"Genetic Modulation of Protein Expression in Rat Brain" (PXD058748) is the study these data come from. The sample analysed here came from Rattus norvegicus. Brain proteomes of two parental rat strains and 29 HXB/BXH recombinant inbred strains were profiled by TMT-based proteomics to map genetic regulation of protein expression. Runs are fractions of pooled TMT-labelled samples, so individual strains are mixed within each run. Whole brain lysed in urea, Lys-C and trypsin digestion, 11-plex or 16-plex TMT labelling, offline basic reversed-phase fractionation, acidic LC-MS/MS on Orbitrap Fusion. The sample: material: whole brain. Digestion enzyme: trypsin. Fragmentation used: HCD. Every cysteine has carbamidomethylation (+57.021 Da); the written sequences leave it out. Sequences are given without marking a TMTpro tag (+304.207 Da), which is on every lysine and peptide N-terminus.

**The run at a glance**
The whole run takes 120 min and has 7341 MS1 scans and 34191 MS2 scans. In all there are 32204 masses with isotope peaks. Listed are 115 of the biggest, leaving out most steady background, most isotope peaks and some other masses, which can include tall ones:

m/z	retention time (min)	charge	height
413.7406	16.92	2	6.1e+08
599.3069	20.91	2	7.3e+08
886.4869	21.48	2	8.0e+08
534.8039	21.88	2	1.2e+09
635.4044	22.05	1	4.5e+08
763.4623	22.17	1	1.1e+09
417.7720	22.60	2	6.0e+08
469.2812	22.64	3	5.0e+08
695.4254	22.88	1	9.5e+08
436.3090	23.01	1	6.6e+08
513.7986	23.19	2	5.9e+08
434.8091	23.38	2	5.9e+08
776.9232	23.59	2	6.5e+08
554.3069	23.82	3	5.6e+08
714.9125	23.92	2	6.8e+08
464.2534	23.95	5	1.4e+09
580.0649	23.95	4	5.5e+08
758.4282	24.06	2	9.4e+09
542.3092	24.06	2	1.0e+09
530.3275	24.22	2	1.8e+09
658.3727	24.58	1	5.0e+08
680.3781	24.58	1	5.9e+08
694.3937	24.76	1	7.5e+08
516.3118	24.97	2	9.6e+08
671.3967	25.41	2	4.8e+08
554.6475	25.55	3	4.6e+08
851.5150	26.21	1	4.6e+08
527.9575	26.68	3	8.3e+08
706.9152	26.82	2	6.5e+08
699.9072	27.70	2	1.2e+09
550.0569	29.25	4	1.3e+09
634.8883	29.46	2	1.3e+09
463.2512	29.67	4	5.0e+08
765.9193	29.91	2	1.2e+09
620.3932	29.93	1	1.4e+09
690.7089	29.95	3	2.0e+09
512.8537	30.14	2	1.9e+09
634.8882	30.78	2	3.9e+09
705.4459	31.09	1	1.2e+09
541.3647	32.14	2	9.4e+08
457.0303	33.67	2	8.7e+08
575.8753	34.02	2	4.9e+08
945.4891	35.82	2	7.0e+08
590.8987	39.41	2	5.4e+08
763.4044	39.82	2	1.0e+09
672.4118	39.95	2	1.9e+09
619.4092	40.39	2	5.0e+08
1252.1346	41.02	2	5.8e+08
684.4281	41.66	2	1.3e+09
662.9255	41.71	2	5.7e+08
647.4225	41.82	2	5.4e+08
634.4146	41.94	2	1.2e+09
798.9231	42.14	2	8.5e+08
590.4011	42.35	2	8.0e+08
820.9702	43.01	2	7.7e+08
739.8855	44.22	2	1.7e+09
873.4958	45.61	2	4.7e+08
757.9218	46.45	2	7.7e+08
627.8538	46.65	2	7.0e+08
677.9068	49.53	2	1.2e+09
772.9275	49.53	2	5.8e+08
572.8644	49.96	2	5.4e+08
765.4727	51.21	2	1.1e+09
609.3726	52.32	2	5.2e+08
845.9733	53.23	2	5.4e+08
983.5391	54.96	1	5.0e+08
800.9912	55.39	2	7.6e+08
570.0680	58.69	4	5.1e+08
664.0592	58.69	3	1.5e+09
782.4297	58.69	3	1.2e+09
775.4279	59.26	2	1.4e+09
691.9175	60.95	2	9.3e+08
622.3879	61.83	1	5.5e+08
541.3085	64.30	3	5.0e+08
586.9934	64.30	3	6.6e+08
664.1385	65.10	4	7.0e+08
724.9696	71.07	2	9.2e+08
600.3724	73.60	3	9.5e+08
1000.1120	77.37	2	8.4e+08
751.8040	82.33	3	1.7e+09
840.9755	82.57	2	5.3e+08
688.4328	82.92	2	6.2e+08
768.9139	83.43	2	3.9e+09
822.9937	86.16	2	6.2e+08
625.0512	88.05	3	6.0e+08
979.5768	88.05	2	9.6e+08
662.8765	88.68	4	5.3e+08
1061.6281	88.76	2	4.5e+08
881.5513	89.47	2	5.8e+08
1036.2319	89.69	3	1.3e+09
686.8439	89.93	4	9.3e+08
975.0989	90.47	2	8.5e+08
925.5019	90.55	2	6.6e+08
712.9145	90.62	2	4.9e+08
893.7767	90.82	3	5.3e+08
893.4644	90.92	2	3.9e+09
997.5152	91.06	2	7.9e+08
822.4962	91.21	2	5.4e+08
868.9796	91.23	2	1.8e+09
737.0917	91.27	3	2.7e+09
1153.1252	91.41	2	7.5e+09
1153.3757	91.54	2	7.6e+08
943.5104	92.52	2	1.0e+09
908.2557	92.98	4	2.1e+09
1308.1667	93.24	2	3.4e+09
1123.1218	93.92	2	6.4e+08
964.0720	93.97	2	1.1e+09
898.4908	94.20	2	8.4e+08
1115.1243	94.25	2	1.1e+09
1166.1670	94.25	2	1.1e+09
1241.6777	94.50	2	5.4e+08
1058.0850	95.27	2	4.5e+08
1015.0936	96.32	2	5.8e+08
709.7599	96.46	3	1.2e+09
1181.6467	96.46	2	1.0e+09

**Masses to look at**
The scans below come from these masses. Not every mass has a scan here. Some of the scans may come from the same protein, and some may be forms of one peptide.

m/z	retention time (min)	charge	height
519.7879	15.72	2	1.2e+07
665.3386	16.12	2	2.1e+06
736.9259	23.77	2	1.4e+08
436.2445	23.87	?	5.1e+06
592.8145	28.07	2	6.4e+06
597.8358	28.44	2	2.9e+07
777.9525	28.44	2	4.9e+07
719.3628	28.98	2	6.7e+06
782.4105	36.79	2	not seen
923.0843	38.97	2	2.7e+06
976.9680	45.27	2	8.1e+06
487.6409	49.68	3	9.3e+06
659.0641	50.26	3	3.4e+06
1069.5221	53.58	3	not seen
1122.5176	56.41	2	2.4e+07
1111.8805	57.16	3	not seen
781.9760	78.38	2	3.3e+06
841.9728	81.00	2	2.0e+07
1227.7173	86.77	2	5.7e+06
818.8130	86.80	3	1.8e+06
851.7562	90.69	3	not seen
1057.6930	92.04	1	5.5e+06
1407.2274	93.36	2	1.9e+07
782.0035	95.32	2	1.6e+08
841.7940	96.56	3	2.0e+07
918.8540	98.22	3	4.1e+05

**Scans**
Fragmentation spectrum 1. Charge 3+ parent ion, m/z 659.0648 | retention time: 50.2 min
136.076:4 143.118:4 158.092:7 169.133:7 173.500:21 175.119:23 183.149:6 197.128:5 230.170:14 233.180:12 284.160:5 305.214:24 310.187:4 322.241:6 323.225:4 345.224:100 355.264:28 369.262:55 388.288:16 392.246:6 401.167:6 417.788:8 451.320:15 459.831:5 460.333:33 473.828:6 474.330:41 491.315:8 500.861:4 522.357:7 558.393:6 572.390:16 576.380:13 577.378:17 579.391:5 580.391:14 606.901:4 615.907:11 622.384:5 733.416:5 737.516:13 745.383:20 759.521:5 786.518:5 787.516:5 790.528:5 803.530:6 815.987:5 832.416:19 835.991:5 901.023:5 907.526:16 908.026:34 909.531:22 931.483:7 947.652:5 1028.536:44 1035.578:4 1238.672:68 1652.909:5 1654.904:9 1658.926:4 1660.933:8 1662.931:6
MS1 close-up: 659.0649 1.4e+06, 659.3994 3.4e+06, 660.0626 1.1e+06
Suggested sequence: KPLPVSPSTDGLR
How sure: near certain
From: Sorbin and SH3 domain containing 2 (Sorbs2, A0ABK0LBD9)
Identified fragments:
y3: 345.224
y12: 1238.672
b1++: 369.262
y10: 1028.536
b3++: 474.330
cleaved tag: 305.214
y1: 175.119
y7: 745.383
y8: 832.416
b5++: 572.390
b1: 737.516
b6++: 615.907
b2++: 417.788
y1-NH3: 158.092
y9: 931.483
internal PV-CO: 169.133
internal PSTD: 401.167
b10++: 815.987
internal PVS: 284.160
b11-NH3++: 835.991
internal PV: 197.128
b3: 947.652
b6-H2O++: 606.901

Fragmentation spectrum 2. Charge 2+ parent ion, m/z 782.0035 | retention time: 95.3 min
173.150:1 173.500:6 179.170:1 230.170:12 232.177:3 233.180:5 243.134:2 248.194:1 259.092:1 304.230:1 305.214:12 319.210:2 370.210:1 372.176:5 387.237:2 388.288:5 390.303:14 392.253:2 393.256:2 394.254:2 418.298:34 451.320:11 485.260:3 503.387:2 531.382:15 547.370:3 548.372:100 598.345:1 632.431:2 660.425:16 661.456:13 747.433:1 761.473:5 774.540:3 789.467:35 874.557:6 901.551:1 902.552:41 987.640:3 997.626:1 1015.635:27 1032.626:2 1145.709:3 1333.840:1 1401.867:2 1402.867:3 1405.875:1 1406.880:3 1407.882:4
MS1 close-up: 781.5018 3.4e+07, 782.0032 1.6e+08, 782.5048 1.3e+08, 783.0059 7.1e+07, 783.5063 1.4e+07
Suggested sequence: IIIEELPK
How sure: toss-up
From: Collagen triple helix repeat-containing protein 1 (Cthrc1, Q8CG08), if the peptide is right
Identified fragments:
y2: 548.372
b5: 902.552
b1: 418.298
b6: 1015.635
b2: 531.382
a1: 390.303
y3: 661.456
cleaved tag: 305.214
y1: 451.320
a5: 874.557
internal IEE: 372.176
a6: 987.640
y7: 1145.709
internal IIEE: 485.260
internal IE: 243.134
y4-NH3++: 387.237
y6: 1032.626
a2: 503.387
internal EE: 259.092
b6-H2O: 997.626

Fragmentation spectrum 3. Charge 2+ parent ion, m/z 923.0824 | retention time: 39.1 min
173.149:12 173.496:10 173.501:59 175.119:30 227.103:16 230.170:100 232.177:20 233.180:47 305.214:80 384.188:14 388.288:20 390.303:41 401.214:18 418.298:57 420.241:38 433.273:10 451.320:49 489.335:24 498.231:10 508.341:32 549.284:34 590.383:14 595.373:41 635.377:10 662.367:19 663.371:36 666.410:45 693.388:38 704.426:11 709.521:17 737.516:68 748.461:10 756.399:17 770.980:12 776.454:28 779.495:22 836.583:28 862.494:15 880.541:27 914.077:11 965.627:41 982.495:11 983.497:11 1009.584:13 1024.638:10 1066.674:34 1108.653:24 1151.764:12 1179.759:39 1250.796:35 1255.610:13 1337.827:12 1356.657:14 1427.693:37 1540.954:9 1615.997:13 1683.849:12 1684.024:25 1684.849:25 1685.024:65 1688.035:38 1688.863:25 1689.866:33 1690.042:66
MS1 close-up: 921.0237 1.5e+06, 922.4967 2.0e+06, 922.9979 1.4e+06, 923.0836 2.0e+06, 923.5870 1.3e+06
Suggested sequence: KVETIASGK
How sure: near certain
From: G protein-regulated inducer of neurite outgrowth 1 (Gprin1, A0A8I6AJM0)
Identified fragments:
cleaved tag: 305.214
b1: 737.516
y1: 451.320
y4: 666.410
b3: 965.627
y3: 595.373
b5: 1179.759
b6: 1250.796
b4: 1066.674
y2: 508.341
b2: 836.583
y6: 880.541
y8: 1108.653
y5: 779.495
a1: 709.521
b5++: 590.383
y7: 1009.584
b7: 1337.827
a5: 1151.764
precursor-H2O++: 914.077

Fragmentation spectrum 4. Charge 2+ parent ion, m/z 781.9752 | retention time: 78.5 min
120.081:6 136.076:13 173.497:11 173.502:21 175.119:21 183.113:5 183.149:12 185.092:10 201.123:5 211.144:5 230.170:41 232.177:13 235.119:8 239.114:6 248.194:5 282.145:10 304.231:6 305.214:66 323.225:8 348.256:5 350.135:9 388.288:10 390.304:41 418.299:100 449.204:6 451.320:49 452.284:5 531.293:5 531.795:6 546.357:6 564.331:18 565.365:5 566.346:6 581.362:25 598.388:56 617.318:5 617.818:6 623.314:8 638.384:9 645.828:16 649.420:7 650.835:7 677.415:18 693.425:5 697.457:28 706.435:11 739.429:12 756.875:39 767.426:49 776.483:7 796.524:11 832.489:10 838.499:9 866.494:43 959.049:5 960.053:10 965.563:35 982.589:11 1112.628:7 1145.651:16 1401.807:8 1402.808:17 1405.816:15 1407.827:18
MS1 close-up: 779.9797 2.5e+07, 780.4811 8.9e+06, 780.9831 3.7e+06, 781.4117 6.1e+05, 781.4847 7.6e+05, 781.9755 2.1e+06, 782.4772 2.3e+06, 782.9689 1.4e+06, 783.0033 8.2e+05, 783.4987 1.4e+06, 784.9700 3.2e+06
Suggested sequence: IYGEVVFK
How sure: near certain
From: Neurexin-3 (Nrxn3, Q07310)
Identified fragments:
b1: 418.299
cleaved tag: 305.214
y2: 598.388
b4: 767.426
y1: 451.320
b5: 866.494
a1: 390.304
b6: 965.563
y3: 697.457
b2: 581.362
y7: 1145.651
immonium Y: 136.076
a4: 739.429
y6: 982.589
y4: 796.524
internal YGE: 350.135
a5: 838.499
b3: 638.384
b7: 1112.628
internal YGEV: 449.204
immonium F: 120.081

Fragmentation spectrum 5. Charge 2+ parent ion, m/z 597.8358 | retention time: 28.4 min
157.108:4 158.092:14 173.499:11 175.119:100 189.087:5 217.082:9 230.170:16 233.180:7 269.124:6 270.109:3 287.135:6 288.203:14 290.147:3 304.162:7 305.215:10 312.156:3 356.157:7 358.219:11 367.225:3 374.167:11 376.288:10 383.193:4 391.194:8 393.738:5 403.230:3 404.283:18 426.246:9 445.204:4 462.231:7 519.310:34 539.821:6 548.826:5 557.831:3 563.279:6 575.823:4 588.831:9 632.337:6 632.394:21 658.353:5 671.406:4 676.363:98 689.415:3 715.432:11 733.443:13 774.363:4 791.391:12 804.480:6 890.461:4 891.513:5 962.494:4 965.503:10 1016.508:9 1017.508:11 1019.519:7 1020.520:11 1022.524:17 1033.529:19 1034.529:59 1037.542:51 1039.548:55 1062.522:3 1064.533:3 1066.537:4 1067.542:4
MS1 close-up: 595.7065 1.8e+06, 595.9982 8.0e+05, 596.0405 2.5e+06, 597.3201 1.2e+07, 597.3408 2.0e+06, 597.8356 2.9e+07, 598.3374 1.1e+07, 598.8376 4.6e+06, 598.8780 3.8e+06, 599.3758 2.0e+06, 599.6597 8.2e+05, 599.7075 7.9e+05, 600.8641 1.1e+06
Suggested sequence: VDLTASER
How sure: near certain
From: G protein-regulated inducer of neurite outgrowth 1 (Gprin1, A0A8I6AJM0)
Identified fragments:
y1: 175.119
y6: 676.363
b2: 519.310
b3: 632.394
b1: 404.283
y1-NH3: 158.092
b4: 733.443
y7: 791.391
b4-H2O: 715.432
y3-NH3: 374.167
cleaved tag: 305.215
a1: 376.288
internal SE: 217.082
precursor-H2O++: 588.831
y3: 391.194
y4: 462.231
y2: 304.162
b5: 804.480
y5: 563.279
y2-NH3: 287.135
b6: 891.513
internal SE-CO: 189.087
y6-H2O: 658.353
y4-NH3: 445.204
y7-NH3: 774.363
y1-H2O: 157.108

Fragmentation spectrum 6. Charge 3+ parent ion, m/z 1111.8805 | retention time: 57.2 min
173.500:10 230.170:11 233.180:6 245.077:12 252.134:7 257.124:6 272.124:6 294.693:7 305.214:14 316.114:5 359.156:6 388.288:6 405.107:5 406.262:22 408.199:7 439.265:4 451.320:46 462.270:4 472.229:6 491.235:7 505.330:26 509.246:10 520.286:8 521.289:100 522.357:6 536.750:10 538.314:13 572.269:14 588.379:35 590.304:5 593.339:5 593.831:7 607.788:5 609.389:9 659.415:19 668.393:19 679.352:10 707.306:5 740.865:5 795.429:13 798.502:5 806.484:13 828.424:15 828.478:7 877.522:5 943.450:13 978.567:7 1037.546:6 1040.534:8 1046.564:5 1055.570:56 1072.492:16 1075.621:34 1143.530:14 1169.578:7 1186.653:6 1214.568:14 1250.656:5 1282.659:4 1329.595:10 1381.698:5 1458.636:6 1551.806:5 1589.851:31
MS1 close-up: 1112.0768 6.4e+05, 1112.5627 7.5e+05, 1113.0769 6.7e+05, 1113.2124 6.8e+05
Suggested sequence: TVYCDEAADESSGVDVQQPTAFAHK
How sure: near certain
From: Autophagy related 2B (Atg2b, F1MAF8)
Identified fragments:
y1: 451.320
y2: 588.379
y7: 1075.621
b2: 505.330
b1: 406.262
b3: 668.393
y3: 659.415
b6: 1072.492
b4: 828.424
b8: 1214.568
cleaved tag: 305.214
b7: 1143.530
b5: 943.450
y7++: 538.314
y4: 806.484
internal DE: 245.077
b9: 1329.595
y8-NH3++: 593.831
y2++: 294.693
y6: 978.567
internal EAA: 272.124
y8-NH3: 1186.653
b10: 1458.636
internal SGVD: 359.156
internal QQ: 257.124
internal CDE: 405.107
internal DEA: 316.114
y5: 877.522
y8-H2O++: 593.339
y5++: 439.265

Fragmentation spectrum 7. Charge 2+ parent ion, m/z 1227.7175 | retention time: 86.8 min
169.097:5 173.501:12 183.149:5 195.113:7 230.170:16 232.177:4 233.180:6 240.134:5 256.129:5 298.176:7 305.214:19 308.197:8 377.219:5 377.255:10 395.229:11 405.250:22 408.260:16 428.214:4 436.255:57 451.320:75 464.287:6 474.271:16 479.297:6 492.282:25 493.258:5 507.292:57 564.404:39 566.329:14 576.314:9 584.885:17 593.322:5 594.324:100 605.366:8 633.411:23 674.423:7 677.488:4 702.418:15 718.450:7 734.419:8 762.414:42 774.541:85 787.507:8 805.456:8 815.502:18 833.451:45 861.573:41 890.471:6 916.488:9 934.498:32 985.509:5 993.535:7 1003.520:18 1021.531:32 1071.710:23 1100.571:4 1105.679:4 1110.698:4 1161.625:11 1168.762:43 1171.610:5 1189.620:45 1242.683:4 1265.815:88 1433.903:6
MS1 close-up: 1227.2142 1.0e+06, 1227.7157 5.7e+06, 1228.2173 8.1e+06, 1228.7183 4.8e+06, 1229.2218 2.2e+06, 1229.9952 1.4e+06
Suggested sequence: MASPAATSPAPPPISPIIK
How sure: near certain
From: Cdc42 effector protein 1 (Cdc42ep1, A1A5P0)
Identified fragments:
b3: 594.324
y9: 1265.815
y4: 774.541
y1: 451.320
b1: 436.255
b2: 507.292
b10: 1189.620
b6: 833.451
y8: 1168.762
b5: 762.414
y5: 861.573
y2: 564.404
b7: 934.498
b8: 1021.531
internal PPPIS: 492.282
y9++: 633.411
y7: 1071.710
internal PPPI: 405.250
cleaved tag: 305.214
b8-H2O: 1003.520
a1: 408.260
a3: 566.329
internal PPIS: 395.229
a10: 1161.625
b3-H2O: 576.314
b7-H2O: 916.488
a6: 805.456
internal PPI: 308.197
internal PPISPI: 605.366
a5: 734.419
internal PIS: 298.176
a8: 993.535
internal PP: 195.113
y11: 1433.903
a2: 479.297
internal PA: 169.097
internal ASP: 256.129
b10-H2O: 1171.610
internal PAA: 240.134
internal PAATS: 428.214
y3: 677.488
b9-H2O: 1100.571

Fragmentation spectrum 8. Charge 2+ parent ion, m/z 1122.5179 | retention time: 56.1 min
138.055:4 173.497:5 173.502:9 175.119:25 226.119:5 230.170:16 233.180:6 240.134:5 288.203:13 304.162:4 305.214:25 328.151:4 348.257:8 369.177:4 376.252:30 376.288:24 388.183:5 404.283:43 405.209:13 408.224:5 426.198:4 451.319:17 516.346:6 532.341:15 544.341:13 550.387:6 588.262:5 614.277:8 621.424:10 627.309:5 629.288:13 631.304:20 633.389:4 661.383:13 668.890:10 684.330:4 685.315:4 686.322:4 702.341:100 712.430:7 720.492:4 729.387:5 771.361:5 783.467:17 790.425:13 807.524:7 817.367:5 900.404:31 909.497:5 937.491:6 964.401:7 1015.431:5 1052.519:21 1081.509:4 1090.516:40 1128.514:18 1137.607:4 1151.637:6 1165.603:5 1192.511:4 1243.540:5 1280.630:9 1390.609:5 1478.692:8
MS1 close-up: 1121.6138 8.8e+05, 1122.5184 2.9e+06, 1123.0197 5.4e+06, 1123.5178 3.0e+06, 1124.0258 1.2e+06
Suggested sequence: VQEEFDIDM[+15.9949]DAPETER
How sure: near certain
From: Calmodulin regulator protein PCP4 (Pcp4, P63055)
Identified fragments:
y6: 702.341
b1: 404.283
precursor-CH4SO++: 1090.516
y8-CH4SO: 900.404
y1: 175.119
cleaved tag: 305.214
a1: 376.288
b6: 1052.519
y5: 631.304
y10-CH4SO: 1128.514
b2: 532.341
b4: 790.425
b3: 661.383
y3: 405.209
b8: 1280.630
b10-CH4SO: 1478.692
y5-NH3: 614.277
y8: 964.401
b5: 937.491
y3-NH3: 388.183
a5: 909.497
y9-CH4SO: 1015.431
y7: 817.367
y11-CH4SO: 1243.540
y12-CH4SO: 1390.609
b7: 1165.603
a3: 633.389
y10: 1192.511
y2: 304.162
y6-H2O: 684.330
internal PET: 328.151
y6-NH3: 685.315
a7: 1137.607

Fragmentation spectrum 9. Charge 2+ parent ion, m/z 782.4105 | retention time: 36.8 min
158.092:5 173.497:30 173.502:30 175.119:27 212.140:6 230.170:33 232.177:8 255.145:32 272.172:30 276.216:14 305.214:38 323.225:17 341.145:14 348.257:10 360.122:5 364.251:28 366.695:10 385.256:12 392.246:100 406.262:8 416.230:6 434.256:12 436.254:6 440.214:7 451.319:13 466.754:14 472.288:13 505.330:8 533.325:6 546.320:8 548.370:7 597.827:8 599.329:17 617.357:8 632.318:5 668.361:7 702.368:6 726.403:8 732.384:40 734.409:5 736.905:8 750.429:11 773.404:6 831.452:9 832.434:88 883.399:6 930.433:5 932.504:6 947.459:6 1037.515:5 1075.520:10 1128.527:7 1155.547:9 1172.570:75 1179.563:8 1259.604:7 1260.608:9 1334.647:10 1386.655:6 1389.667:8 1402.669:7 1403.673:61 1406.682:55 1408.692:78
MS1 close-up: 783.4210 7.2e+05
Suggested sequence: SPGADVTCSLPR
How sure: near certain
From: Autophagy related 2B (Atg2b, F1MAF8)
Identified fragments:
b1: 392.246
y7: 832.434
y11: 1172.570
b5: 732.384
cleaved tag: 305.214
y2-NH3: 255.145
y2: 272.172
a1: 364.251
y1: 175.119
internal PGAD: 341.145
y4: 472.288
y3: 385.256
y10: 1075.520
y11-NH3: 1155.547
b6: 831.452
b9: 1179.563
b4: 617.357
b3: 546.320
internal PGADV: 440.214
y8: 947.459
precursor-H2O++: 773.404
b7: 932.504
y8-NH3: 930.433
y1-NH3: 158.092
y5: 632.318

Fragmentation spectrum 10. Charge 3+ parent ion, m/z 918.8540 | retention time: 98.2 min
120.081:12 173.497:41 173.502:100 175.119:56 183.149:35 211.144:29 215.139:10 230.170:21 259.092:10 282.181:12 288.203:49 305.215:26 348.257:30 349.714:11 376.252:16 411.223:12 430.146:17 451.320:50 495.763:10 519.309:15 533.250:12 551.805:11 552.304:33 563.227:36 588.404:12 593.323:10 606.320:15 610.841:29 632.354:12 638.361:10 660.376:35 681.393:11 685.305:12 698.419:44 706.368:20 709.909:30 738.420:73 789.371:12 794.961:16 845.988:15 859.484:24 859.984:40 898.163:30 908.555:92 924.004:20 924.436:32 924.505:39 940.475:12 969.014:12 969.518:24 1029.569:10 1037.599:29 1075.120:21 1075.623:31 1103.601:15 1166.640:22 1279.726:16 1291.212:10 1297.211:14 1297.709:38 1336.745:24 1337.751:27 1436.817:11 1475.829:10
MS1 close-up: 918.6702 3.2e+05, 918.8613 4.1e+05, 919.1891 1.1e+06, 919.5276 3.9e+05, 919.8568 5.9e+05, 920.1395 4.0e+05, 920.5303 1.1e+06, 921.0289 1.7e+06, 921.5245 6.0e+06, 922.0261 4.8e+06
Suggested sequence: WDRPLFTVVGLEEPLPLAEIR
How sure: near certain
From: Protein KTI12 homolog (Kti12, Q5I0L7)
Identified fragments:
y8: 908.555
b10++: 738.420
y1: 175.119
y2: 288.203
y6: 698.419
b13++ M+1: 924.505
b8++: 660.376
internal PL-CO: 183.149
y19++ M+1: 1075.623
b9++: 709.909
b7++: 610.841
internal PL: 211.144
y9: 1037.599
y12 M+1: 1337.751
cleaved tag: 305.215
y12: 1336.745
y10: 1166.640
y19++: 1075.120
b13++: 924.004
y11: 1279.726
b11++: 794.961
b2: 606.320
internal PLA: 282.181
internal PLAE: 411.223
immonium F: 120.081
b6-NH3++: 551.805
y6-NH3: 681.393
y6++: 349.714
internal EE: 259.092
b10: 1475.829

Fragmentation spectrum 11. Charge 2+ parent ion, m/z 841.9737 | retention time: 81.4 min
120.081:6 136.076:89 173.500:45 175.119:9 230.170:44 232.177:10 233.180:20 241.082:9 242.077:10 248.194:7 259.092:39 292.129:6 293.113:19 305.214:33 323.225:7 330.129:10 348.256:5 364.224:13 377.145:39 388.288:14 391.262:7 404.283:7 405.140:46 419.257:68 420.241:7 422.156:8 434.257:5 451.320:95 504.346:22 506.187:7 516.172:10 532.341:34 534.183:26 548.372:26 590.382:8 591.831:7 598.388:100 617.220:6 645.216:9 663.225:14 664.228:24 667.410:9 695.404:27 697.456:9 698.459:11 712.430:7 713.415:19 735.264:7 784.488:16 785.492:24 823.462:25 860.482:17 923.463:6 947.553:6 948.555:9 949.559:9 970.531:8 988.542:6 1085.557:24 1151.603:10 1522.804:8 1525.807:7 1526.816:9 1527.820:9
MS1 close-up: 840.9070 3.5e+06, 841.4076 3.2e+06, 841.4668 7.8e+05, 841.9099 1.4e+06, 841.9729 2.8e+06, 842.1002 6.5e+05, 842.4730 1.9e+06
Suggested sequence: NIYQFDFK
How sure: near certain
From: Inositol polyphosphate-5-phosphatase A (Inpp5a, D3ZZX1)
Identified fragments:
y2: 598.388
y1: 451.320
immonium Y: 136.076
b1: 419.257
b2: 532.341
cleaved tag: 305.214
b3: 695.404
b4: 823.462
b6: 1085.557
a2: 504.346
y3: 713.415
y4: 860.482
y6: 1151.603
a3: 667.410
b5: 970.531
a1: 391.262
y5: 988.542
internal YQ: 292.129
immonium F: 120.081

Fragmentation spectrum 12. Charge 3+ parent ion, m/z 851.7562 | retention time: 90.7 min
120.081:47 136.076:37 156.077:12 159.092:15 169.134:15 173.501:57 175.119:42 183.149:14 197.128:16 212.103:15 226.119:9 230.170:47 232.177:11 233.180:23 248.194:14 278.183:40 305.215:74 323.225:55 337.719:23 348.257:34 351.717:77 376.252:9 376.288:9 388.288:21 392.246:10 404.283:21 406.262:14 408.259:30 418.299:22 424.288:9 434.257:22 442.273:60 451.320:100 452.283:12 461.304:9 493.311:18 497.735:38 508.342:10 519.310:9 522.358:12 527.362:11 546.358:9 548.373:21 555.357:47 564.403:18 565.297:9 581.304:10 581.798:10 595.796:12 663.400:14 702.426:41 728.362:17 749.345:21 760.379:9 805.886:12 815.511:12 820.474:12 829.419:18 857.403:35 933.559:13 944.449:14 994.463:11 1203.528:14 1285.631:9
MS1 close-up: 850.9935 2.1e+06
Suggested sequence: HLFLLGYSDGSDDTFAAYTR
How sure: near certain
From: Mucolipin TRP cation channel 1 (Mcoln1, D3ZRF9)
Identified fragments:
b3++: 351.717
cleaved tag: 305.215
b1: 442.273
b2: 555.357
immonium F: 120.081
y1: 175.119
b3: 702.426
b2++: 278.183
immonium Y: 136.076
b4++: 408.259
y7: 829.419
b6++: 493.311
y11: 1203.528
y8: 944.449
b4: 815.511
a2: 527.362
y5: 581.304

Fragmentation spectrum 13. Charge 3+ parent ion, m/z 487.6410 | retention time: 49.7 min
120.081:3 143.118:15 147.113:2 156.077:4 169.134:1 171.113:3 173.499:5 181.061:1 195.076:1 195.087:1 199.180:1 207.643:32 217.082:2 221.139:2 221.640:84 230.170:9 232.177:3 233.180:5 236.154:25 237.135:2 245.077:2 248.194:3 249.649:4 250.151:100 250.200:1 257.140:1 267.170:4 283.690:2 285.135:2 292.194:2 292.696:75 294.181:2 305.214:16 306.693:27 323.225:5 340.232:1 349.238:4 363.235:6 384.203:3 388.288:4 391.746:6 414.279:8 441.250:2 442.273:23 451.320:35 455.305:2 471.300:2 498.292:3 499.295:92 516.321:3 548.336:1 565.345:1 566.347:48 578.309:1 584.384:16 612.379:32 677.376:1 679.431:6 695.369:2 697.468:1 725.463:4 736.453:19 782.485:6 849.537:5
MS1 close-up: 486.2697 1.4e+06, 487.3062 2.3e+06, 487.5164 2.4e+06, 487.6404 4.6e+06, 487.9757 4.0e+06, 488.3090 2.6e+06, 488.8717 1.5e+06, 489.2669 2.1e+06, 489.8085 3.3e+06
Suggested sequence: HGLLGIDK
How sure: near certain
From: Autophagy related 2B (Atg2b, F1MAF8)
Identified fragments:
b2++: 250.151
b2: 499.295
b1++: 221.640
y2: 566.347
y1: 451.320
b3: 612.379
b3++: 306.693
b1: 442.273
y4: 736.453
cleaved tag: 305.214
a3: 584.384
internal GL-CO: 143.118
a1: 414.279
b5: 782.485
b5++: 391.746
b4++: 363.235
y3: 679.431
y5: 849.537
b4: 725.463
internal GL: 171.113
a2: 471.300
y2-H2O: 548.336
a4: 697.468

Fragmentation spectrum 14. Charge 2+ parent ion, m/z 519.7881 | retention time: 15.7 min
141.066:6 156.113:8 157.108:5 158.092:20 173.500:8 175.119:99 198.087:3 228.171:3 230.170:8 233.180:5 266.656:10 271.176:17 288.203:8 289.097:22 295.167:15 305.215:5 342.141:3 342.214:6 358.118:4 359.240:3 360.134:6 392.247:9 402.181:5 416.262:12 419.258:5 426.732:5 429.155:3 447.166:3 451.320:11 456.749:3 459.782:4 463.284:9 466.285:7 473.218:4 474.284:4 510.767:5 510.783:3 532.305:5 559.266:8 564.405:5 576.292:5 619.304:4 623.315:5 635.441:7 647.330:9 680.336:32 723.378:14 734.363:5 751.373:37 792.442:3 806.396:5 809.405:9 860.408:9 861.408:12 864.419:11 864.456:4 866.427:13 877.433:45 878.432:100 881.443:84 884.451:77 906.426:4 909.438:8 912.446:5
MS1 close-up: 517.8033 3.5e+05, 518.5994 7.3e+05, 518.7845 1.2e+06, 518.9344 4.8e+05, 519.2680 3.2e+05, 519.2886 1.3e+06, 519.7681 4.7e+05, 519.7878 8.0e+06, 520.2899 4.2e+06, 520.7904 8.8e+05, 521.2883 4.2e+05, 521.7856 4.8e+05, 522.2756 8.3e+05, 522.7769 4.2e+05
Suggested sequence: SACGALR
How sure: near certain
From: Catenin delta 2 (Ctnnd2, F1M787)
Identified fragments:
y1: 175.119
b5: 751.373
b4: 680.336
internal ACG: 289.097
y1-NH3: 158.092
y2-NH3: 271.176
a5: 723.378
y4: 416.262
b2: 463.284
y6: 647.330
b1: 392.247
y5-NH3: 559.266
y2: 288.203
internal ACGA: 360.134
y3-NH3: 342.214
b3: 623.315
internal CGAL: 402.181
y5: 576.292
cleaved tag: 305.215
y1-H2O: 157.108
b6: 864.456
y3: 359.240
precursor-H2O++: 510.783

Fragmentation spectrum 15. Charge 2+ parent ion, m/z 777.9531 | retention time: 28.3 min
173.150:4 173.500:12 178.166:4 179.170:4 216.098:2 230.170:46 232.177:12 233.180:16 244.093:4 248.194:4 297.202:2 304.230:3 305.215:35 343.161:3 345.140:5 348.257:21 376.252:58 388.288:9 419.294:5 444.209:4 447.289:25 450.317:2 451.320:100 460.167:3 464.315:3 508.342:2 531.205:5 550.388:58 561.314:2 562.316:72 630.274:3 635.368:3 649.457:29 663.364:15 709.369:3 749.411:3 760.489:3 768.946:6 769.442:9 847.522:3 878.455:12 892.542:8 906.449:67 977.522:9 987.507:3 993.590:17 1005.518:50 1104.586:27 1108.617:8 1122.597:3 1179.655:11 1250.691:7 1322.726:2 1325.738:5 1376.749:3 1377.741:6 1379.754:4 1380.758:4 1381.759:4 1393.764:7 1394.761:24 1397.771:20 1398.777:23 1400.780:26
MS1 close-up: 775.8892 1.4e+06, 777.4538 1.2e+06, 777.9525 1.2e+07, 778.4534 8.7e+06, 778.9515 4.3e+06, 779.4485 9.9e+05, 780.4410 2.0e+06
Suggested sequence: AADTNEVVK
How sure: near certain
From: Inositol polyphosphate-5-phosphatase A (Inpp5a, D3ZZX1)
Identified fragments:
y1: 451.320
b3: 562.316
b6: 906.449
y2: 550.388
b1: 376.252
b7: 1005.518
cleaved tag: 305.215
y3: 649.457
b8: 1104.586
b2: 447.289
a1: 348.257
y6: 993.590
b4: 663.364
a6: 878.455
y8: 1179.655
a7: 977.522
precursor-NH3++: 769.442
y5: 892.542
y7: 1108.617
precursor-H2O++: 768.946
a2: 419.294
internal TNE: 345.140
internal NE: 244.093
internal TNEV: 444.209
internal DTNE: 460.167
internal NEV: 343.161
y4-H2O: 760.489
b7-H2O: 987.507
a4: 635.368
internal TN: 216.098

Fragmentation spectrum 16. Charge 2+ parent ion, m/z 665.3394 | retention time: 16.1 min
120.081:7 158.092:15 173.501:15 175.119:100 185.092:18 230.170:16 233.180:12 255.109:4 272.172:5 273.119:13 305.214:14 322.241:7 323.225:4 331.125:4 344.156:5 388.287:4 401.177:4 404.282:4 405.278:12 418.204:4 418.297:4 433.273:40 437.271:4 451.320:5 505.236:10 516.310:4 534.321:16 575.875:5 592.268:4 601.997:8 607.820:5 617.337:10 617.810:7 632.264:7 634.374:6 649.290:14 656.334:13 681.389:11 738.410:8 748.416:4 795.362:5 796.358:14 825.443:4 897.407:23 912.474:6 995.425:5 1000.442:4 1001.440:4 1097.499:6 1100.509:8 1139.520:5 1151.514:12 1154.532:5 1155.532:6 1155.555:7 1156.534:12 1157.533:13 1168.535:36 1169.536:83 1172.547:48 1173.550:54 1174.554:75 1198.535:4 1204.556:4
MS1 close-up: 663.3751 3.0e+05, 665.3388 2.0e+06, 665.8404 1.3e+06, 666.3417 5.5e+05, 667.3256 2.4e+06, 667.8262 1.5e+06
Suggested sequence: QTFGSSGADR
How sure: near certain
From: Fasciculation and elongation protein zeta-1 (Fez1, P97577)
Identified fragments:
y1: 175.119
b1: 433.273
y9: 897.407
b2: 534.321
y1-NH3: 158.092
y7: 649.290
cleaved tag: 305.214
y8: 796.358
y2-NH3: 273.119
precursor-H2O++: 656.334
a1: 405.278
b3: 681.389
y5: 505.236
b4: 738.410
immonium F: 120.081
y7-NH3: 632.264
b9: 1155.555
b6: 912.474
y3-NH3: 344.156
b5: 825.443
y4-NH3: 401.177
y4: 418.204
internal SGAD: 331.125
b2-H2O: 516.310
y6: 592.268

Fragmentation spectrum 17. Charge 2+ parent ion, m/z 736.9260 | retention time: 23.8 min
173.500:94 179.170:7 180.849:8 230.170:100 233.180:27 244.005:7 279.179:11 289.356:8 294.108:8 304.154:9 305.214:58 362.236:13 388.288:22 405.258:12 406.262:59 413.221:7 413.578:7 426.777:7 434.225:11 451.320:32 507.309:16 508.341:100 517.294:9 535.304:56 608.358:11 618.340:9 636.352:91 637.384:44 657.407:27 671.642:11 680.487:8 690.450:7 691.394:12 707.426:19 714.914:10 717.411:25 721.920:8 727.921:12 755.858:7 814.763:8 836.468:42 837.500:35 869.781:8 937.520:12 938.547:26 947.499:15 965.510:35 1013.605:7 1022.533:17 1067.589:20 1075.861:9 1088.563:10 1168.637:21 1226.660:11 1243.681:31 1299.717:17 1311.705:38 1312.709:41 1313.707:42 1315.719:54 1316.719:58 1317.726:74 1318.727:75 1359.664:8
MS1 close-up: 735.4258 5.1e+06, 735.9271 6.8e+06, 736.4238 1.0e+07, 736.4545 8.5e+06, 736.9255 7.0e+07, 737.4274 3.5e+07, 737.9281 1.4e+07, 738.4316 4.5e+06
Suggested sequence: TETVTEGK
How sure: near certain
From: G protein-regulated inducer of neurite outgrowth 1 (Gprin1, A0A8I6AJM0)
Identified fragments:
y2: 508.341
b3: 636.352
b1: 406.262
cleaved tag: 305.214
b2: 535.304
y3: 637.384
b5: 836.468
y5: 837.500
b6: 965.510
y1: 451.320
y6: 938.547
b4-H2O: 717.411
y7: 1067.589
b7: 1022.533
a2: 507.309
b6-H2O: 947.499
precursor-H2O++: 727.921
a6: 937.520
a3: 608.358
b2-H2O: 517.294
b3-H2O: 618.340

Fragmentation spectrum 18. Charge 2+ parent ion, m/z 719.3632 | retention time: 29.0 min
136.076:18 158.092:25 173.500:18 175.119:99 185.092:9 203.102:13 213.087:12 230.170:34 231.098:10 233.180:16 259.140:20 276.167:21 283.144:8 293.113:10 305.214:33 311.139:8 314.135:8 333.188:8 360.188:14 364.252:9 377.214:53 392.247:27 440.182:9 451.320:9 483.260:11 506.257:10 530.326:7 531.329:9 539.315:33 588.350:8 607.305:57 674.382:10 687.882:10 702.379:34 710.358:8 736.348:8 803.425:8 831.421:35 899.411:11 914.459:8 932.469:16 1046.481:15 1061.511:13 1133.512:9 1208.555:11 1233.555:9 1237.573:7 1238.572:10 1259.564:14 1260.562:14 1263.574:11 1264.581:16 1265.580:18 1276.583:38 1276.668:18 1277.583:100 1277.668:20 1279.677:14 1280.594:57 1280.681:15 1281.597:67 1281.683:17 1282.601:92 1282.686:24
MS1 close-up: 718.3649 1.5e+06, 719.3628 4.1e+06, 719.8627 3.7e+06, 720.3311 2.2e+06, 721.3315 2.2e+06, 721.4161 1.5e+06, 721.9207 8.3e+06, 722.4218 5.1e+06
Suggested sequence: SFYETETTR
How sure: near certain
From: Autophagy related 2B (Atg2b, F1MAF8)
Identified fragments:
y1: 175.119
y5: 607.305
y3: 377.214
b4: 831.421
b3: 702.379
cleaved tag: 305.214
b2: 539.315
b1: 392.247
y1-NH3: 158.092
y2: 276.167
y2-NH3: 259.140
immonium Y: 136.076
b5: 932.469
y8: 1046.481
y3-NH3: 360.188
b6: 1061.511
y7: 899.411
y4: 506.257
a3: 674.382
internal FYE: 440.182
a1: 364.252
precursor-H2O++: 710.358
a4: 803.425
y6: 736.348
b5-H2O: 914.459

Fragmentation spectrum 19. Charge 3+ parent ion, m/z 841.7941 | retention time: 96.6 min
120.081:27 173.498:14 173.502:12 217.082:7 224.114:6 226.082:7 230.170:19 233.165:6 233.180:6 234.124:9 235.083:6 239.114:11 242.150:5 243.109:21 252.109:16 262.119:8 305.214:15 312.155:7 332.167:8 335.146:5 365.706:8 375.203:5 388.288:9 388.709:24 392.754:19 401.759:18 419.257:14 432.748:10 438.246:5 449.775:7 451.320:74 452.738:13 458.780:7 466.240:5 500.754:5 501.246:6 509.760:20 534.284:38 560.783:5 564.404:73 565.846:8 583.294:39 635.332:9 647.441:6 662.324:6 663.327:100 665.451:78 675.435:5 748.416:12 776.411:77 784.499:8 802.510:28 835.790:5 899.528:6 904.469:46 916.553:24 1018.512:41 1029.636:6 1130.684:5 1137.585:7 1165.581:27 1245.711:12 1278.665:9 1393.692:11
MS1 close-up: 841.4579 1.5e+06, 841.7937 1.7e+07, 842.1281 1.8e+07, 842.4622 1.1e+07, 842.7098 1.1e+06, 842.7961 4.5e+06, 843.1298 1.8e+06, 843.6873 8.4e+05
Suggested sequence: NDEIQNFIDTLNHTLK
How sure: near certain
From: Fibronectin type III and SPRY domain containing 1-like (Fsd1l, A0A0G2JZ60)
Identified fragments:
b3: 663.327
y3: 665.451
b4: 776.411
y1: 451.320
y2: 564.404
b5: 904.469
b6: 1018.512
b2: 534.284
y4: 802.510
immonium F: 120.081
b7: 1165.581
y5: 916.553
internal QN: 243.109
y4-H2O++: 392.754
y4++: 401.759
internal NH: 252.109
cleaved tag: 305.214
b1: 419.257
a4: 748.416
y8: 1245.711
b9: 1393.692
internal HT: 239.114
a3: 635.332
b8: 1278.665
internal NF-CO: 234.124
y7++: 565.846
internal NF: 262.119
y4-H2O: 784.499
y5++: 458.780
internal DT: 217.082
y5-H2O++: 449.775
a7: 1137.585
y3-H2O: 647.441
y5-NH3: 899.528
internal NH-CO: 224.114
y6: 1029.636
internal IQ: 242.150
y7: 1130.684
precursor-H2O+++: 835.790
internal TLNH: 466.240
internal NFI: 375.203

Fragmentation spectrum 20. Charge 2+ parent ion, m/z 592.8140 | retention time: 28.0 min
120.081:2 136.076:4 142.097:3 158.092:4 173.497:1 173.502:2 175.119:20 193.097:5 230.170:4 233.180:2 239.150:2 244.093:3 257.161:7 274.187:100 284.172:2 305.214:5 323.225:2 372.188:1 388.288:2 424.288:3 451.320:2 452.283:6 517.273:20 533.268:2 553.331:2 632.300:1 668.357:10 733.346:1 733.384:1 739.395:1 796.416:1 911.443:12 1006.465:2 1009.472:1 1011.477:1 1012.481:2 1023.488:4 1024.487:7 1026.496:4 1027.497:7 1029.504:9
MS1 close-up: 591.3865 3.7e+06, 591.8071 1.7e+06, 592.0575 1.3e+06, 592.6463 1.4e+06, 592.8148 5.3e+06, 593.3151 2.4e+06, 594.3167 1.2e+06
Suggested sequence: FTDAGDVR
How sure: near certain
From: Sortilin-related VPS10 domain containing receptor 2 (Sorcs2, D3ZW09)
Identified fragments:
y2: 274.187
y1: 175.119
y5: 517.273
b6: 911.443
b3: 668.357
y2-NH3: 257.161
b1: 452.283
cleaved tag: 305.214
y1-NH3: 158.092
internal DAG: 244.093
a1: 424.288
b2: 553.331
immonium F: 120.081
b5: 796.416
y7: 733.346
b4: 739.395
y6: 632.300
y3-NH3: 372.188

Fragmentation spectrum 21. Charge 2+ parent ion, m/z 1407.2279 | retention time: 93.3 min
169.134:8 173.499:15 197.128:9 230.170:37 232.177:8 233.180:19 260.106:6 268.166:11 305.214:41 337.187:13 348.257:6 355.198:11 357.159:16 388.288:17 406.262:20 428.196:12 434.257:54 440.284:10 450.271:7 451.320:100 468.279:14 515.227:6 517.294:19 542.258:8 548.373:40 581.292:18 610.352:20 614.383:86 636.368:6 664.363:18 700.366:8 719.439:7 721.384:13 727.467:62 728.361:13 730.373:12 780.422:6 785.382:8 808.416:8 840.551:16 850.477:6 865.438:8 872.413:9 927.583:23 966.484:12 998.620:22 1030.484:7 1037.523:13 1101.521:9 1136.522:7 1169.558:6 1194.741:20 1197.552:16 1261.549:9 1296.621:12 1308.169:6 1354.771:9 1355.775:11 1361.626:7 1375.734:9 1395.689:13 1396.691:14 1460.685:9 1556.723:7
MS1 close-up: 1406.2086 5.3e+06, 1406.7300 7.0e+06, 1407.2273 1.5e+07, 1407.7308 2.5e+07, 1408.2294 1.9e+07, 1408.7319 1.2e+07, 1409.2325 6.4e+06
Suggested sequence: EM[+15.9949]FGSGTACVVCPVASILYK
How sure: near certain
From: Branched-chain-amino-acid aminotransferase, cytosolic (Bcat1, P54690)
Identified fragments:
y1: 451.320
y2: 614.383
y3: 727.467
b1: 434.257
cleaved tag: 305.214
y5: 927.583
y6: 998.620
a1: 406.262
y8: 1194.741
b2-CH4SO: 517.294
b3-CH4SO: 664.363
b2: 581.292
y4: 840.551
internal VCP: 357.159
b9-CH4SO: 1197.552
b11-CH4SO M+1: 1396.691
internal PVASI: 468.279
b3: 728.361
b11-CH4SO: 1395.689
b4-CH4SO: 721.384
b8-CH4SO: 1037.523
b10-CH4SO: 1296.621
b7-CH4SO: 966.484
internal CPVA: 428.196
internal PVA: 268.166
y9 M+1: 1355.775
internal PVAS: 355.198
b8: 1101.521
b5: 872.413
b9: 1261.549
internal PV: 197.128
y9: 1354.771
a3: 700.366
b4: 785.382
internal PV-CO: 169.134
b6-CH4SO: 865.438
b5-CH4SO: 808.416
b7: 1030.484
internal CV: 260.106

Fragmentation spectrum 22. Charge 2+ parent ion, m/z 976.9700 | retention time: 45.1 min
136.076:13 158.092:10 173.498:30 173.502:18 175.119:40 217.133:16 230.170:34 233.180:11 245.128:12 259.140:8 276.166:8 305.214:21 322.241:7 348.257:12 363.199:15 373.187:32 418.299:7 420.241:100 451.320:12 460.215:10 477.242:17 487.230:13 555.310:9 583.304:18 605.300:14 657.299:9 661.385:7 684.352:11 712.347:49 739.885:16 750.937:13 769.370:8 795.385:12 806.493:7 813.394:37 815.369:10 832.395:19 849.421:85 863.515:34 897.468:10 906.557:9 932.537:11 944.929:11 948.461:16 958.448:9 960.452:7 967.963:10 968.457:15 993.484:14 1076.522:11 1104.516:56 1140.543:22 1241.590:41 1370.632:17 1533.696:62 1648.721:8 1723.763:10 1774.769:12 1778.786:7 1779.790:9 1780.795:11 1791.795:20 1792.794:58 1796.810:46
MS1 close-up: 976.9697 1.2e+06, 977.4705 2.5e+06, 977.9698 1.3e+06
Suggested sequence: DYETYQPFQNSTR
How sure: near certain
From: Catenin delta 2 (Ctnnd2, F1M787)
Identified fragments:
b1: 420.241
y7: 849.421
y12: 1533.696
b6: 1104.516
b3: 712.347
y10: 1241.590
y1: 175.119
b4: 813.394
internal QPF: 373.187
y9: 1140.543
cleaved tag: 305.214
y7-NH3: 832.395
b2: 583.304
y11: 1370.632
y4: 477.242
internal PF-CO: 217.133
y3: 363.199
precursor-NH3++: 968.457
y5: 605.300
immonium Y: 136.076
internal PFQN: 487.230
b4-H2O: 795.385
internal PF: 245.128
a3: 684.352
a6: 1076.522
precursor-H2O++: 967.963
y4-NH3: 460.215
y1-NH3: 158.092
b5-H2O: 958.448
a2: 555.310
y2-NH3: 259.140
y2: 276.166
y8-NH3: 960.452

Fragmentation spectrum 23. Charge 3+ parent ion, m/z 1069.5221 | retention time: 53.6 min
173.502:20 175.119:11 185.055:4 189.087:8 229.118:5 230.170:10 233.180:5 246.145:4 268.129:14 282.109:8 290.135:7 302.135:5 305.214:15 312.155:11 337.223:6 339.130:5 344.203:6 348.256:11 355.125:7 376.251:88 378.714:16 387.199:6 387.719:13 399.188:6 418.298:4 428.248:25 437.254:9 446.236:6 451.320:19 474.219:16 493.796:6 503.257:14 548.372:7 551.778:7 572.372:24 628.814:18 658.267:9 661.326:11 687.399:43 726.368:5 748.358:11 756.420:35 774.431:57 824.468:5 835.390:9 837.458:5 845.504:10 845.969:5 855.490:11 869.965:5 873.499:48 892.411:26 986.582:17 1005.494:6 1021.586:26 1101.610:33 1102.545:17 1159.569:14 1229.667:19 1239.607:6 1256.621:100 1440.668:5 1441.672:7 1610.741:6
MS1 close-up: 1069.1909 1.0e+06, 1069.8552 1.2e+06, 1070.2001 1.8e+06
Suggested sequence: APVDSVLDQPSTSM[+15.9949]SDPGPLGSSGTGPSSR
How sure: near certain
From: Rab11 family-interacting protein 5 (Rab11fip5, A0A0G2K1W1)
Identified fragments:
y14: 1256.621
b1: 376.251
b5: 774.431
b6: 873.499
b4: 687.399
b5-H2O: 756.420
b8: 1101.610
y10: 892.411
b3: 572.372
b9: 1229.667
y14++: 628.814
y12: 1102.545
b7: 986.582
cleaved tag: 305.214
y5: 503.257
y13: 1159.569
a1: 348.256
y8: 748.358
internal PVD: 312.155
y7: 661.326
b6-H2O: 855.490
y1: 175.119
a6: 845.504
y9: 835.390
internal ST: 189.087
y16-H2O M+1: 1441.672
y12++: 551.778
y14-NH3: 1239.607
internal PVDS: 399.188
y11: 1005.494
y4: 446.236
internal LD: 229.118
y16-H2O: 1440.668
internal VDS: 302.135

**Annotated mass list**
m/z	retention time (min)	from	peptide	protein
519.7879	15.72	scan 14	SACGALR	Ctnnd2
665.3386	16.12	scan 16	QTFGSSGADR	Fez1
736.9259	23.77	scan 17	TETVTEGK	Gprin1
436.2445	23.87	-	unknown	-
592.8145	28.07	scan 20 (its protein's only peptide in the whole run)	FTDAGDVR	Sorcs2 (rests on one peptide)
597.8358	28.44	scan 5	VDLTASER	Gprin1
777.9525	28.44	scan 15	AADTNEVVK	Inpp5a
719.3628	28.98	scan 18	SFYETETTR	Atg2b
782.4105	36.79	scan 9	SPGADVTCSLPR	Atg2b
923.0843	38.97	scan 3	KVETIASGK	Gprin1
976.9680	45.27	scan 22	DYETYQPFQNSTR	Ctnnd2
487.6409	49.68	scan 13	HGLLGIDK	Atg2b
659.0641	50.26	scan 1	KPLPVSPSTDGLR	Sorbs2
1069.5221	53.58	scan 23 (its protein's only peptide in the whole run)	APVDSVLDQPSTSM[+15.9949]SDPGPLGSSGTGPSSR	Rab11fip5 (rests on one peptide)
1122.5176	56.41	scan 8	VQEEFDIDM[+15.9949]DAPETER	Pcp4
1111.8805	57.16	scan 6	TVYCDEAADESSGVDVQQPTAFAHK	Atg2b
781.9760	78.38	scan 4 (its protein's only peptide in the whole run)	IYGEVVFK	Nrxn3 (rests on one peptide)
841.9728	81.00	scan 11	NIYQFDFK	Inpp5a
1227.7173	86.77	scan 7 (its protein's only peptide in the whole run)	MASPAATSPAPPPISPIIK	Cdc42ep1 (rests on one peptide)
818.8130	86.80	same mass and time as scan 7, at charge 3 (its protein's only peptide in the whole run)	MASPAATSPAPPPISPIIK	Cdc42ep1 (rests on one peptide)
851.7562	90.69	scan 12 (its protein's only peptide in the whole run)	HLFLLGYSDGSDDTFAAYTR	Mcoln1 (rests on one peptide)
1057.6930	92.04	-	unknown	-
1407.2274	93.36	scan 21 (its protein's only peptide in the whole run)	EM[+15.9949]FGSGTACVVCPVASILYK	Bcat1 (rests on one peptide)
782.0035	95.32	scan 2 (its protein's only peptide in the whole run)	IIIEELPK (uncertain)	Cthrc1, if the peptide is right (rests on one peptide)
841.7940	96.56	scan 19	NDEIQNFIDTLNHTLK	Fsd1l
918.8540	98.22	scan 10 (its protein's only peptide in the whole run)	WDRPLFTVVGLEEPLPLAEIR	Kti12 (rests on one peptide)

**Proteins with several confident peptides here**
- Scans 3, 5 and 17: 3 peptides of G protein-regulated inducer of neurite outgrowth 1 (Gprin1, A0A8I6AJM0). These scans cover residues 187-195, 438-445 and 510-517 of its 914 residues.
- Scans 6, 9, 13 and 18: 4 peptides of Autophagy related 2B (Atg2b, F1MAF8). These scans cover residues 195-219, 389-397, 1742-1753 and 1857-1864 of its 2076 residues.
- Scans 11 and 15: 2 peptides of Inositol polyphosphate-5-phosphatase A (Inpp5a, D3ZZX1). These scans cover residues 116-123 and 257-265 of its 412 residues.
- Scans 14 and 22: 2 peptides of Catenin delta 2 (Ctnnd2, F1M787). These scans cover residues 608-614 and 1175-1187 of its 1247 residues.